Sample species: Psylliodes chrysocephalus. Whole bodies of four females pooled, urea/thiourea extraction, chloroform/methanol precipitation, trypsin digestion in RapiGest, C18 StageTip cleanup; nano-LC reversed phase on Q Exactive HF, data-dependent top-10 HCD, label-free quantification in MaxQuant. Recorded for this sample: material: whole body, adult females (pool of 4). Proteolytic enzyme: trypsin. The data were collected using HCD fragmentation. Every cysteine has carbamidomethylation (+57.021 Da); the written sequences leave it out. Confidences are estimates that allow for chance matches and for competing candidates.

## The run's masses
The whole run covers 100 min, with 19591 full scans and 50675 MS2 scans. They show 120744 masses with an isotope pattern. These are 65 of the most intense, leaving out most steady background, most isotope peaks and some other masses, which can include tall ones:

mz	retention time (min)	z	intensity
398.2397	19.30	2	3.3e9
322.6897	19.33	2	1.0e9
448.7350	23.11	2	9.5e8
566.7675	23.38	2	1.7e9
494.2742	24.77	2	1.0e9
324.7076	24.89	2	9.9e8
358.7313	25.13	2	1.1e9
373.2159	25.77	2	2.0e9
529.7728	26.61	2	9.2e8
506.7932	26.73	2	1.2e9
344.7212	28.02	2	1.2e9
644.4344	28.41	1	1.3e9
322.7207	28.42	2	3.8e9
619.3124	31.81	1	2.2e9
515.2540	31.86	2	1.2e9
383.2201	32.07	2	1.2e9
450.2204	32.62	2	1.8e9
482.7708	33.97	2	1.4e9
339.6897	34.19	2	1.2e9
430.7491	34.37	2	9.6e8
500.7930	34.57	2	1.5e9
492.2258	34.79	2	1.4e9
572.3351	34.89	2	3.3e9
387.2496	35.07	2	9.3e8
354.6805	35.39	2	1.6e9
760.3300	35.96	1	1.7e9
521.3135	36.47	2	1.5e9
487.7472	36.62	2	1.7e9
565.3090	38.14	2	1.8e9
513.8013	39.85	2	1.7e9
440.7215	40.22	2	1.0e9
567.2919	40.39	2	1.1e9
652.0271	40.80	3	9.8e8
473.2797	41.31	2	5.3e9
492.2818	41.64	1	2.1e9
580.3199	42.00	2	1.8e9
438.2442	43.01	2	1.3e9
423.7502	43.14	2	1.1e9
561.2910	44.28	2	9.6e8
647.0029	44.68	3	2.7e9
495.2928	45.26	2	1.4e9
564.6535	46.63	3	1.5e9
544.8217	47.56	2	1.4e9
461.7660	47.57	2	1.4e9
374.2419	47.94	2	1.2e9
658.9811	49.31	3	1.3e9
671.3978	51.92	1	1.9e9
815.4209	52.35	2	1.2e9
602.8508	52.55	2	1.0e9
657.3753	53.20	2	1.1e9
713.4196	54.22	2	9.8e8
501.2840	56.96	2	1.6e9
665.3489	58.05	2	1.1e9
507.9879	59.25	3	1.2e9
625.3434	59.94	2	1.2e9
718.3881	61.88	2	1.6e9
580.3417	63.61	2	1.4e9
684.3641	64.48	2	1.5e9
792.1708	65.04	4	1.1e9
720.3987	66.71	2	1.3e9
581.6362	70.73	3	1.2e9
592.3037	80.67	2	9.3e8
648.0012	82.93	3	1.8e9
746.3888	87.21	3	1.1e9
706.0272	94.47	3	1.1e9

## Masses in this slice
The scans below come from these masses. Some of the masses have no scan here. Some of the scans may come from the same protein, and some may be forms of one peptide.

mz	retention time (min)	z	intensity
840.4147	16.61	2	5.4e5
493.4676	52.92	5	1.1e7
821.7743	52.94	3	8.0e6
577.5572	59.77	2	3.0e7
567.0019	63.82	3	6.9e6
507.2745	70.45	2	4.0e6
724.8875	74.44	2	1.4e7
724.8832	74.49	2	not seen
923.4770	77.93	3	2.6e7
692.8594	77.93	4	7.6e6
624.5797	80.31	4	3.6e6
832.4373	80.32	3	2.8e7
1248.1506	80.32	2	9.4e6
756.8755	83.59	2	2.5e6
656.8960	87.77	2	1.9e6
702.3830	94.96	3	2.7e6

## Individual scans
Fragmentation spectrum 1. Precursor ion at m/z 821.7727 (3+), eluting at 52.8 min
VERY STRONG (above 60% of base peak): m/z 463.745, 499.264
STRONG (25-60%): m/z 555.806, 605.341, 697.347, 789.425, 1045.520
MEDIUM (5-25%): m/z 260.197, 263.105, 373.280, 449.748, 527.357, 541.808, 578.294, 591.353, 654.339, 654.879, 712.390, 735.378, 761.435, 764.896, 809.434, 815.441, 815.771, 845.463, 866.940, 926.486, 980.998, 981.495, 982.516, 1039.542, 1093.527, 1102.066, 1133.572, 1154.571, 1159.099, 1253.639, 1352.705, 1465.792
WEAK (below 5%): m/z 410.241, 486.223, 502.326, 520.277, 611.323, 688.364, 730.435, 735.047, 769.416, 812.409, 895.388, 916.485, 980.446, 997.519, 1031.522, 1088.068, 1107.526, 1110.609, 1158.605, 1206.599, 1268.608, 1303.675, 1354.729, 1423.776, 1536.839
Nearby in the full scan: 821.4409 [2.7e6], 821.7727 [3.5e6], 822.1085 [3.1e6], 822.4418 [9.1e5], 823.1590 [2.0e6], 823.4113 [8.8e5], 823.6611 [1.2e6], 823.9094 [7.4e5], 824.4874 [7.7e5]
Marked peaks:
260.197	y2 +IK
373.280	y3 +L
502.326	y4 +E
730.435	y6 +VE
845.463	y7 +D
982.516	y8 +H
1039.542	y9 +G
520.277	y9^2
1154.571	y10 +D
1253.639	y11 +V
1352.705	y12 +V
1465.792	y13 +I
1536.839	y14 +A
789.425	b7
926.486	b8 +H
463.745	b8^2
997.519	b9 +A
499.264	b9^2
1110.609	b10 +I
555.806	b10^2
605.341	b11^2 +V
654.879	b12^2 +V
1423.776	b13 +D
712.390	b13^2
809.434	b15^2 +GH
866.940	b16^2 +D
916.485	b17^2 +V
980.998	b18^2 +E
1045.520	b19^2 +E
1102.066	b20^2 +L
1158.605	b21^2 +I
1088.068	y20-18^2
761.435	a7
815.441	precursor-18^3
815.771	precursor-17^3
981.495	b18^2 isotope
1159.099	b21^2 isotope
What it could be:
1. RIESFGVHAIVVDGHDVEELIK at M+1 (confidence 0.99)
Protein: transketolase (PSYICH_LOCUS4261, A0A9P0CRY4)

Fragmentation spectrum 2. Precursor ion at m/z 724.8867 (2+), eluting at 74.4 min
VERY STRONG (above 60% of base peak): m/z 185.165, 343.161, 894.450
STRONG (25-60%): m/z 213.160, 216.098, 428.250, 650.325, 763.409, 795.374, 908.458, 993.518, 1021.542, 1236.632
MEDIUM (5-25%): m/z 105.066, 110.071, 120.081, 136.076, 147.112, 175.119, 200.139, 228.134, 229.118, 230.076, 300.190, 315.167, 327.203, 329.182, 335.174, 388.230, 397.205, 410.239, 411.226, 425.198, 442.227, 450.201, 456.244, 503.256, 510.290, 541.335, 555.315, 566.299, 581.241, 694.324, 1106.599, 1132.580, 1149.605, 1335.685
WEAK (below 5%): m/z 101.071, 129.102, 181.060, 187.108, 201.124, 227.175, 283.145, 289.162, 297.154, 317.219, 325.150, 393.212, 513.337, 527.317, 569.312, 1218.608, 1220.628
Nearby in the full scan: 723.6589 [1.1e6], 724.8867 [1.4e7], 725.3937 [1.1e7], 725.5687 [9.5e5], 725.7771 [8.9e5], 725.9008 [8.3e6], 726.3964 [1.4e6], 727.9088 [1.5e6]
Marked peaks:
175.119	y1 +R
289.162	y2 +N
388.230	y3 +V
503.256	y4 +D
650.325	y5 +F
763.409	y6 +I
894.450	y7 +M
993.518	y8 +V
1106.599	y9 +L
229.118	b2 +LD
343.161	b3 +N
456.244	b4 +L
555.315	b5 +V
325.150	b3-18
201.124	a2
315.167	a3
527.317	a5
327.203	int(NLV)
442.227	int(DNLV)
120.081	imm(F)
What it could be:
1. LDNLVMIFDVNR (confidence 0.90)
Protein: transketolase (PSYICH_LOCUS4261, A0A9P0CRY4)
Probably co-isolated: IVSQLLTLMDGMK/2 at m/z 724.90, with y1 147.112, b2 213.160, b3 300.190, y3 335.174, b4 428.250, y4 450.201, b5 541.335, y5 581.241, y6 694.324, y7 795.374, y8 908.458, y9 1021.542, y10 1149.605, y11 1236.632

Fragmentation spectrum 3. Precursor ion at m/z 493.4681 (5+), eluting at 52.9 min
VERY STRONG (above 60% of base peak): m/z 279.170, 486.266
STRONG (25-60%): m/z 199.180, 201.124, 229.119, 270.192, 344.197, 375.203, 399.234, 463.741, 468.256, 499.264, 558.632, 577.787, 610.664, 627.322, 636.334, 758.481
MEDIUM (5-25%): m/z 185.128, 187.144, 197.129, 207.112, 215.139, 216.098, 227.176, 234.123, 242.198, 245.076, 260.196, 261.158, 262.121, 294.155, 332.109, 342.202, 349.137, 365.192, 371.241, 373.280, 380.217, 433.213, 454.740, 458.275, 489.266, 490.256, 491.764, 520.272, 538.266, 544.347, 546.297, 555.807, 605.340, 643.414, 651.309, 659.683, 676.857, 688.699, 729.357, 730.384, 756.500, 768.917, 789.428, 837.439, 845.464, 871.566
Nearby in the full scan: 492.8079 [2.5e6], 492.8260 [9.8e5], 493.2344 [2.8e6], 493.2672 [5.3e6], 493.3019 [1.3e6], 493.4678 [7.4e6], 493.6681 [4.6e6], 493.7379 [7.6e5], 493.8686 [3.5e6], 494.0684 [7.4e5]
Marked peaks:
260.196	y2 +IK
373.280	y3 +L
187.144	y3^2
845.464	y7
491.764	y8^2 +H
520.272	y9^2 +G
577.787	y10^2 +D
627.322	y11^2 +V
676.857	y12^2 +V
489.266	y13^3 +I
768.917	y14^2 +A
837.439	y15^2 +H
558.632	y15^3
610.664	y17^3 +GV
659.683	y18^3 +F
688.699	y19^3 +S
270.192	b2 +RI
399.234	b3 +E
486.266	b4 +S
789.428	b7 +FGV
463.741	b8^2 +H
499.264	b9^2 +A
555.807	b10^2 +I
605.340	b11^2 +V
468.256	b4-18
454.740	b8-18^2
490.256	b9-18^2
242.198	a2
371.241	a3
458.275	a4
185.128	int(AI)
199.180	int(LI-28)
201.124	int(VE-28)
227.176	int(LI)
229.119	int(VE)
294.155	int(GVH)
365.192	int(GVHA)
What it could be:
1. RIESFGVHAIVVDGHDVEELIK at M+1 (confidence 0.99)
Protein: transketolase (PSYICH_LOCUS4261, A0A9P0CRY4)

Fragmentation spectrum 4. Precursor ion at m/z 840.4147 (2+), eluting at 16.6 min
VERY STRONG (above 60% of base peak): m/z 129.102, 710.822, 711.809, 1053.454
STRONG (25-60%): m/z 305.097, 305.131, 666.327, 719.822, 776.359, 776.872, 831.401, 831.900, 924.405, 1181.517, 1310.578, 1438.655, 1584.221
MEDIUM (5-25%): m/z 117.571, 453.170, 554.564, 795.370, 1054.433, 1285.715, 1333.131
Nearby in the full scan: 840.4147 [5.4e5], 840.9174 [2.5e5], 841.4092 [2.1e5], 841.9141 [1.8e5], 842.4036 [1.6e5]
Marked peaks: -
What it could be: none found

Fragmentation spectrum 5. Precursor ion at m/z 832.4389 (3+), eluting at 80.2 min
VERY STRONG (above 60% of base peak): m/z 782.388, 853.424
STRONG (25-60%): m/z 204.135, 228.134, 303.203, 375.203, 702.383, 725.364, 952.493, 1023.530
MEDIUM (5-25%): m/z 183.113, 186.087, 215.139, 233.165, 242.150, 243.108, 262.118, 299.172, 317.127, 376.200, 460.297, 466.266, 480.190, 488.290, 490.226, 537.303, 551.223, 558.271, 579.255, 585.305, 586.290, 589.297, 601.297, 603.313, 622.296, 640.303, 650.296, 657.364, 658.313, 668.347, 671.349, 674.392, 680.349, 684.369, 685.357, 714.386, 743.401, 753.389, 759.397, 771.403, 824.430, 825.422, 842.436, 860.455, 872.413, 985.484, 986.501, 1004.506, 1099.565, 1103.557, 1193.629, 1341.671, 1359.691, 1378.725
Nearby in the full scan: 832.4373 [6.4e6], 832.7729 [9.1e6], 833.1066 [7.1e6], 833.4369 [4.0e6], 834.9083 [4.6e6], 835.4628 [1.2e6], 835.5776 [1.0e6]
Marked peaks:
204.135	y2 +GK
303.203	y3 +V
466.266	y4 +Y
537.303	y5 +A
668.347	y6 +M
725.364	y7 +G
782.388	y8 +G
853.424	y9 +A
952.493	y10 +V
1023.530	y11 +A
1193.629	y13 +GL
1378.725	y15 +GQ
228.134	b2 +LN
375.203	b3 +F
488.290	b4 +I
603.313	b5 +D
702.383	b6 +V
759.397	b7 +G
860.455	b8 +T
1004.506	b10 +GS
1359.691	b14
585.305	b5-18
586.290	b5-17
684.369	b6-18
685.357	b6-17
842.436	b8-18
986.501	b10-18
1341.671	b14-18
674.392	a6
186.087	int(GQ)
242.150	int(GLA)
243.108	int(GQG)
262.118	int(NF)
299.172	int(LGQ)
317.127	int(AGGM)
What it could be:
1. LNFIDVGTGSLGQGLAVAGGMAYVGK (confidence 0.99)
Protein: transketolase (PSYICH_LOCUS4261, A0A9P0CRY4)

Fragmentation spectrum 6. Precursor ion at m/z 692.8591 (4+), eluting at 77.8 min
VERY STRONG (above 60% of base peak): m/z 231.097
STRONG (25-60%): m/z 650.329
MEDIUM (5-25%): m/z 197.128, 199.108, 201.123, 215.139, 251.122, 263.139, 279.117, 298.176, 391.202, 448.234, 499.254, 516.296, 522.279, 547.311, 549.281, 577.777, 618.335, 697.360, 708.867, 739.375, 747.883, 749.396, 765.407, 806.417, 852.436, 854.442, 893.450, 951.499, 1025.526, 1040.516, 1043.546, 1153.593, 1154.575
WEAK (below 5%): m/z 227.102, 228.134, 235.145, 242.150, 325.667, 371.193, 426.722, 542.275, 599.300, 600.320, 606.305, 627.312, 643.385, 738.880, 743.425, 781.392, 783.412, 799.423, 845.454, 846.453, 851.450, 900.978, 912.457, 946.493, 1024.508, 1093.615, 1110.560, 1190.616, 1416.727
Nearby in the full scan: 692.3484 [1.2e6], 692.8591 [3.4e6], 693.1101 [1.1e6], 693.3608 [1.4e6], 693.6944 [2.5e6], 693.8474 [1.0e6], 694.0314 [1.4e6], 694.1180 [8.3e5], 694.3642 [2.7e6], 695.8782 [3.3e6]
Marked peaks:
643.385	y5
845.454	y7 +SD
946.493	y8 +T
1043.546	y9 +P
522.279	y9^2
1190.616	y10 +F
618.335	b7
781.392	b8 +Y
391.202	b8^2
852.436	b9 +A
426.722	b9^2
951.499	b10 +V
600.320	b7-18
854.442	b17-18^2
What it could be:
1. GHAAPALYAVWAEAGLFPTSDLQNLR (confidence 0.90)
Protein: transketolase (PSYICH_LOCUS4261, A0A9P0CRY4)

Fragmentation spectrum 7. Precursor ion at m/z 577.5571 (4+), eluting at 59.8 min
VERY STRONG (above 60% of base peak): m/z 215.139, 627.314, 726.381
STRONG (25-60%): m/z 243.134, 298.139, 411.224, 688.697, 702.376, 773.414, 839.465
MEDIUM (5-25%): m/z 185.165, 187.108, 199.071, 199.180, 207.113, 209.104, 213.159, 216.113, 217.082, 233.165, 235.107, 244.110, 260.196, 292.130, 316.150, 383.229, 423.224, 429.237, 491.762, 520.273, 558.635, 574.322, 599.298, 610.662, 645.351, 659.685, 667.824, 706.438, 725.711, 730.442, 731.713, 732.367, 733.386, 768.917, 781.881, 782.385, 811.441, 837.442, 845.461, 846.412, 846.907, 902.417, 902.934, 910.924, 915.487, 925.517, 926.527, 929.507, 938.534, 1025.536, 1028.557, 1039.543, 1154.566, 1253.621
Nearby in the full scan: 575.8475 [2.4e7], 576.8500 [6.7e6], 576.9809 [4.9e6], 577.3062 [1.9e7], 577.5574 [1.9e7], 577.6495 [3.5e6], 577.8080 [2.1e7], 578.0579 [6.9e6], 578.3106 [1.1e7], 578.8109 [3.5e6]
Marked peaks:
260.196	y2 +IK
730.442	y6
845.461	y7 +D
491.762	y8^2 +H
1039.543	y9 +G
520.273	y9^2
1154.566	y10 +D
1253.621	y11 +V
627.314	y11^2
733.386	y13^2 +IV
768.917	y14^2 +A
837.442	y15^2 +H
558.635	y15^3
915.487	y17^2 +GV
610.662	y17^3
659.685	y18^3 +F
688.697	y19^3 +S
731.713	y20^3 +E
243.134	b2 +IE
902.934	b17^2
215.139	a2
292.130	int(SFG)
What it could be:
1. IESFGVHAIVVDGHDVEELIK at M+1 (confidence 0.99)
Protein: transketolase (PSYICH_LOCUS4261, A0A9P0CRY4)

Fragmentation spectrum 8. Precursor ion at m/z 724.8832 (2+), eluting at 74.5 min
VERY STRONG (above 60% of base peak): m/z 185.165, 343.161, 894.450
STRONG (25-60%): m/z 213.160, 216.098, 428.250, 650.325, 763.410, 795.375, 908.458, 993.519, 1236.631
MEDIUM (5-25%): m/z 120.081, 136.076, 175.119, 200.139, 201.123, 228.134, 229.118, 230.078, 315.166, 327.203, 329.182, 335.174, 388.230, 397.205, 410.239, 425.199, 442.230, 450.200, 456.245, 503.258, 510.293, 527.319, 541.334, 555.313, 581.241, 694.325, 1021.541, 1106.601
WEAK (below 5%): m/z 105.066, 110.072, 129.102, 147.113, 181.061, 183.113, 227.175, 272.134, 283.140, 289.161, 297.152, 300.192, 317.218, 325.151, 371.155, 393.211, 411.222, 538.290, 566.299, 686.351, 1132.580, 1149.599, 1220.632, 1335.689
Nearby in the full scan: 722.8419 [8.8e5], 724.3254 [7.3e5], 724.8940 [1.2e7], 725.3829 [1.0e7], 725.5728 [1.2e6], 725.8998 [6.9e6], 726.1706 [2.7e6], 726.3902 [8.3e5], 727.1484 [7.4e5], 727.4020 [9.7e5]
The same precursor as scan 2 and at about the same time. Recurring here: that scan's y2, y3, y4, y5, y6, y7, y8 and y9.
Marked peaks:
175.119	y1 +R
289.161	y2 +N
388.230	y3 +V
503.258	y4 +D
650.325	y5 +F
763.410	y6 +I
894.450	y7 +M
993.519	y8 +V
1106.601	y9 +L
229.118	b2 +LD
343.161	b3 +N
456.245	b4 +L
555.313	b5 +V
686.351	b6 +M
272.134	y2-17
325.151	b3-18
538.290	b5-17
201.123	a2
315.166	a3
527.319	a5
200.139	int(NL-28)
228.134	int(NL)
230.078	int(DN)
327.203	int(NLV)
442.230	int(DNLV)
120.081	imm(F)
What it could be:
1. LDNLVMIFDVNR (confidence 0.99)
Protein: transketolase (PSYICH_LOCUS4261, A0A9P0CRY4)
Probably co-isolated: IVSQLLTLMDGMK/2 at m/z 724.90, with y1 147.113, b2 213.160, b3 300.192, y3 335.174, b4 428.250, y4 450.200, b5 541.334, y5 581.241, y6 694.325, y7 795.375, y8 908.458, y9 1021.541, y10 1149.599, y11 1236.631

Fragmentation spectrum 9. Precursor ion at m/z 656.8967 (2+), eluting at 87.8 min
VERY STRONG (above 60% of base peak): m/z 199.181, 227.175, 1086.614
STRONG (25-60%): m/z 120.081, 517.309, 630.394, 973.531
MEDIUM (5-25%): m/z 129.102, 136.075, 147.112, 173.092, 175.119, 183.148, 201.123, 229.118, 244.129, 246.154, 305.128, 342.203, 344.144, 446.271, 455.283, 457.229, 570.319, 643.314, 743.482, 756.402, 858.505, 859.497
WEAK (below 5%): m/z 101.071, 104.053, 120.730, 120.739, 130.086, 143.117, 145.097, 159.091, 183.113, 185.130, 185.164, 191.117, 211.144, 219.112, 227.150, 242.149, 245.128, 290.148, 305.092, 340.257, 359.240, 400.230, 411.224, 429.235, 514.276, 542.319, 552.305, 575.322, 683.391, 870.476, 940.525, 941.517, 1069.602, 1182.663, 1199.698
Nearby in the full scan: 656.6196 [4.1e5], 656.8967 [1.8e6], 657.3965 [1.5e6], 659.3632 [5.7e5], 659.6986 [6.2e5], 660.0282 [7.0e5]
Marked peaks:
175.119	y1 +R
246.154	y2 +A
359.240	y3 +I
446.271	y4 +S
517.309	y5 +A
630.394	y6 +L
743.482	y7 +I
858.505	y8 +D
973.531	y9 +D
1086.614	y10 +L
1199.698	y11 +L
227.175	b2 +LL
340.257	b3 +L
455.283	b4 +D
570.319	b5 +D
683.391	b6 +I
1182.663	y11-17
552.305	b5-18
199.181	a2
542.319	a5
183.113	int(SI-18)
185.130	int(LA)
201.123	int(SI)
229.118	int(LD)
342.203	int(LLD)
344.144	int(LDD)
457.229	int(LLDD)
What it could be:
1. LLLDDILASIAR (confidence 0.99)
Protein: Nipped-B protein (PSYICH_LOCUS4380, A0A9P0CN20)

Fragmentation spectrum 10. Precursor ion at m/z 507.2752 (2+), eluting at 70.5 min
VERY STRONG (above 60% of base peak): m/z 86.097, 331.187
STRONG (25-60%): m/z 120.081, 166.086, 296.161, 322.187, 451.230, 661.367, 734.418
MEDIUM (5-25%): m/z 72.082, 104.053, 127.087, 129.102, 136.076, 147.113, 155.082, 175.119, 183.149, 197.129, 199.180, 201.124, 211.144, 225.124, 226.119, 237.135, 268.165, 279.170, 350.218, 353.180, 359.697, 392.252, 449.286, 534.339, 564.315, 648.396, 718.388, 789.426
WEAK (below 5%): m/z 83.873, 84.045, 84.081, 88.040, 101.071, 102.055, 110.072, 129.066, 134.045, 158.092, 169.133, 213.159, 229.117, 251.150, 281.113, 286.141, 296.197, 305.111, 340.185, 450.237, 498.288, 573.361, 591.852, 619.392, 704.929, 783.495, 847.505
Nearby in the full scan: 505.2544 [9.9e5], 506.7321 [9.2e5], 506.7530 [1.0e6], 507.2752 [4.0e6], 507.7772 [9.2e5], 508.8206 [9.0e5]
Marked peaks:
175.119	y1 +R
322.187	y2 +F
451.230	y3 +E
564.315	y4 +L
661.367	y5 +P
331.187	y5^2
718.388	y6 +G
359.697	y6^2
789.426	y7 +A
225.124	b2 +[Gln->pyro-Glu]-QL
296.161	b3 +A
353.180	b4 +G
450.237	b5 +P
158.092	y1-17
84.045	a1
197.129	a2
268.165	a3
127.087	int(GP-28)
129.066	int(AG)
155.082	int(GP)
183.149	int(PL-28)
211.144	int(PL)
226.119	int(AGP)
340.185	int(PLE)
86.097	imm(L/I)
101.071	imm(Q)
102.055	imm(E)
120.081	imm(F)
What it could be:
1. [Gln->pyro-Glu]-QLAGPLEFR (confidence 0.99)
Protein: Phosducin domain-containing protein (PSYICH_LOCUS8581, A0A9P0CYH7)

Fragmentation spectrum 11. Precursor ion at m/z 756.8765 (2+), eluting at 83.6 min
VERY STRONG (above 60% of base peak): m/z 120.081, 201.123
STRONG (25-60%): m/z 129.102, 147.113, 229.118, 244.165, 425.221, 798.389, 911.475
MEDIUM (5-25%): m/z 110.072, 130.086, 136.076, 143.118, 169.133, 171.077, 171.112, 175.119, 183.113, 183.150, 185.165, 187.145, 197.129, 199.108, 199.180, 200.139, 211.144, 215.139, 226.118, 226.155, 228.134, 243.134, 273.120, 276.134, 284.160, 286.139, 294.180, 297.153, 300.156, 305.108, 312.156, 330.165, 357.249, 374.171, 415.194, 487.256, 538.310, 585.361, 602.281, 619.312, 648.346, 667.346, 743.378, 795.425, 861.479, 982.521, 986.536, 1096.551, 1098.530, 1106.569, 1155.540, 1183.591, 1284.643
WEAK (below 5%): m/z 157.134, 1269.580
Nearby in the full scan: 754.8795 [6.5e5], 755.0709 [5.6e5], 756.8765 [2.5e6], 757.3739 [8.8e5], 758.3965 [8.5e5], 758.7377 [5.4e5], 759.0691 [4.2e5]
Marked peaks:
147.113	y1 +K
294.180	y2 +F
425.221	y3 +M
538.310	y4 +I
667.346	y5 +E
798.389	y6 +M
911.475	y7 +I
982.521	y8 +A
1096.551	y9 +N
1183.591	y10 +S
1284.643	y11 +T
229.118	b2 +DL
330.165	b3 +T
602.281	b6 +SNA
129.102	y1-18
130.086	y1-17
312.156	b3-18
201.123	a2
187.145	int(LT-28)
197.129	int(LT-18)
215.139	int(LT)
243.134	int(EI)
273.120	int(SNA)
487.256	int(IMEI)
120.081	imm(F)
What it could be:
1. DLTSNAIMEIMFK (confidence 0.99)
Protein: Ubiquitin conjugation factor E4 B (PSYICH_LOCUS10568, A0A9P0CV37)

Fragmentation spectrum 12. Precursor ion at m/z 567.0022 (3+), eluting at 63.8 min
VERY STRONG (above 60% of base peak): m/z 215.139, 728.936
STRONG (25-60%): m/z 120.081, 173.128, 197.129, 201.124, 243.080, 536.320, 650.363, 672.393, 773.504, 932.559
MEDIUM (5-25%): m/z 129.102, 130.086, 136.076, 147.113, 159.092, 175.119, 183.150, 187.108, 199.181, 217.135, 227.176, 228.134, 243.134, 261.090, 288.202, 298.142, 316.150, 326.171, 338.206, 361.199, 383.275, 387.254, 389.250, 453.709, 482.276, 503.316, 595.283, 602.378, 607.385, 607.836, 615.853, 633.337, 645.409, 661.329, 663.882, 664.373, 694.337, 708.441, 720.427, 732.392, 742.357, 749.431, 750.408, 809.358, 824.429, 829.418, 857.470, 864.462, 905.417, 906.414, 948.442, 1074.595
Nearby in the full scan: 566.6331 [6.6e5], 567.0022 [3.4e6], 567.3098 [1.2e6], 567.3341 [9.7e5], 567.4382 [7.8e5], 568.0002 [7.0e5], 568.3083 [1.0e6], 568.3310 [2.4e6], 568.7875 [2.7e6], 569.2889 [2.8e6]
Marked peaks:
175.119	y1 +R
288.202	y2 +I
389.250	y3 +T
536.320	y4 +F
650.363	y5 +N
749.431	y6 +V
864.462	y7 +D
1074.595	y9 +PI
615.853	y10^2 +R
672.393	y11^2 +L
728.936	y12^2 +L
243.134	b2 +EI
633.337	y5-17
663.882	y11-17^2
720.427	y12-17^2
338.206	b3-18
932.559	b8-18
215.139	a2
199.181	int(IL-28)
227.176	int(IL)
326.171	int(PID)
383.275	int(LLR)
482.276	int(RPID)
120.081	imm(F)
What it could be:
1. EILLRPIDVNFTIR (confidence 0.99)
Protein: 5'-nucleotidase domain-containing protein 1 (PSYICH_LOCUS6336, A0A9P0CUX8)

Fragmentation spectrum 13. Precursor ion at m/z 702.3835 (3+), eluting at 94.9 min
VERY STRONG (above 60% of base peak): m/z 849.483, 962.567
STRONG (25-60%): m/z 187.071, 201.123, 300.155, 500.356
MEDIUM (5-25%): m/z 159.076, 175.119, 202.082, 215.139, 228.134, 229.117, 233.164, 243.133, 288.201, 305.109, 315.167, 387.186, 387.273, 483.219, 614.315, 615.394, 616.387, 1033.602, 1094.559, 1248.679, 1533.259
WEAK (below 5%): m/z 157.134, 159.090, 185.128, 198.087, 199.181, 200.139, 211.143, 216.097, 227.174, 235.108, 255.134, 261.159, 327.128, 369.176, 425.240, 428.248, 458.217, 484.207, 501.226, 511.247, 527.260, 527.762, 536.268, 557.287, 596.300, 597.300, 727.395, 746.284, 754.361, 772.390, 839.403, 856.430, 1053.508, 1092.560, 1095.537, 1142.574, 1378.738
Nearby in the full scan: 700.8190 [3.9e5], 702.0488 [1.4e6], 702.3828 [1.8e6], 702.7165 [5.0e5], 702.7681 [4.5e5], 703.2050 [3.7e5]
Marked peaks:
175.119	y1 +R
288.201	y2 +L
387.273	y3 +V
500.356	y4 +I
615.394	y5 +D
849.483	y7 +FS
425.240	y7^2
962.567	y8 +L
1033.602	y9 +A
1248.679	y11 +NT
187.071	b2 +DA
300.155	b3 +L
387.186	b4 +S
501.226	b5 +N
614.315	b6 +I
727.395	b7 +L
856.430	b8 +E
1142.574	b11 +NTA
369.176	b4-18
483.219	b5-18
484.207	b5-17
596.300	b6-18
597.300	b6-17
839.403	b8-17
1053.508	b10-18
159.076	a2
157.134	int(AL-28)
185.128	int(AL)
198.087	int(NT-18)
199.181	int(IL-28)
200.139	int(NI-28)
201.123	int(LS)
202.082	int(SN)
215.139	int(LE-28)
216.097	int(NT)
227.174	int(IL)
228.134	int(NI)
229.117	int(DI)
233.164	int(LF-28)
235.108	int(FS)
243.133	int(LE)
261.159	int(LF)
315.167	int(LSN)
428.248	int(LSNI)
What it could be:
1. DALSNILENTALFSDIVLR at M+1 (confidence 0.99)
Protein: Coiled-coil domain-containing protein 134 (PSYICH_LOCUS5874, A0A9P0CNS7)

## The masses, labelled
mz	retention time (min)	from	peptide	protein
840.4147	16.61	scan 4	no label	-
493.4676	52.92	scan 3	RIESFGVHAIVVDGHDVEELIK at M+1	transketolase (A0A9P0CRY4)
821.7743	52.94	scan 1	RIESFGVHAIVVDGHDVEELIK at M+1	transketolase (A0A9P0CRY4)
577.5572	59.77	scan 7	IESFGVHAIVVDGHDVEELIK at M+1	transketolase (A0A9P0CRY4)
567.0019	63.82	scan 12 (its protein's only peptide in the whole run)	EILLRPIDVNFTIR	5'-nucleotidase domain-containing protein 1 (A0A9P0CUX8) (rests on one peptide)
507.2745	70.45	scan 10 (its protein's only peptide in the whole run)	[Gln->pyro-Glu]-QLAGPLEFR	Phosducin domain-containing protein (A0A9P0CYH7) (rests on one peptide)
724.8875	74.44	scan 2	LDNLVMIFDVNR	transketolase (A0A9P0CRY4)
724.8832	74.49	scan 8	LDNLVMIFDVNR	transketolase (A0A9P0CRY4)
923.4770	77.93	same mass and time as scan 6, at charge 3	GHAAPALYAVWAEAGLFPTSDLQNLR	transketolase (A0A9P0CRY4)
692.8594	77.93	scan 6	GHAAPALYAVWAEAGLFPTSDLQNLR	transketolase (A0A9P0CRY4)
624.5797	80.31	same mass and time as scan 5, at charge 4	LNFIDVGTGSLGQGLAVAGGMAYVGK	transketolase (A0A9P0CRY4)
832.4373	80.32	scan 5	LNFIDVGTGSLGQGLAVAGGMAYVGK	transketolase (A0A9P0CRY4)
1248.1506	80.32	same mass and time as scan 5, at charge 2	LNFIDVGTGSLGQGLAVAGGMAYVGK	transketolase (A0A9P0CRY4)
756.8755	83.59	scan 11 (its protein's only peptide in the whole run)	DLTSNAIMEIMFK	Ubiquitin conjugation factor E4 B (A0A9P0CV37) (rests on one peptide)
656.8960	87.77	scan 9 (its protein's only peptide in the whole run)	LLLDDILASIAR	Nipped-B protein (A0A9P0CN20) (rests on one peptide)
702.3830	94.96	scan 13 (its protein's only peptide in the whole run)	DALSNILENTALFSDIVLR at M+1	Coiled-coil domain-containing protein 134 (A0A9P0CNS7) (rests on one peptide)

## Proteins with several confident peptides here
- Scans 1, 2, 3, 5, 6, 7 and 8: 5 peptides of transketolase (PSYICH_LOCUS4261, A0A9P0CRY4). These scans cover residues 76-101, 115-140, 175-186 and 205-226 of its 561 residues.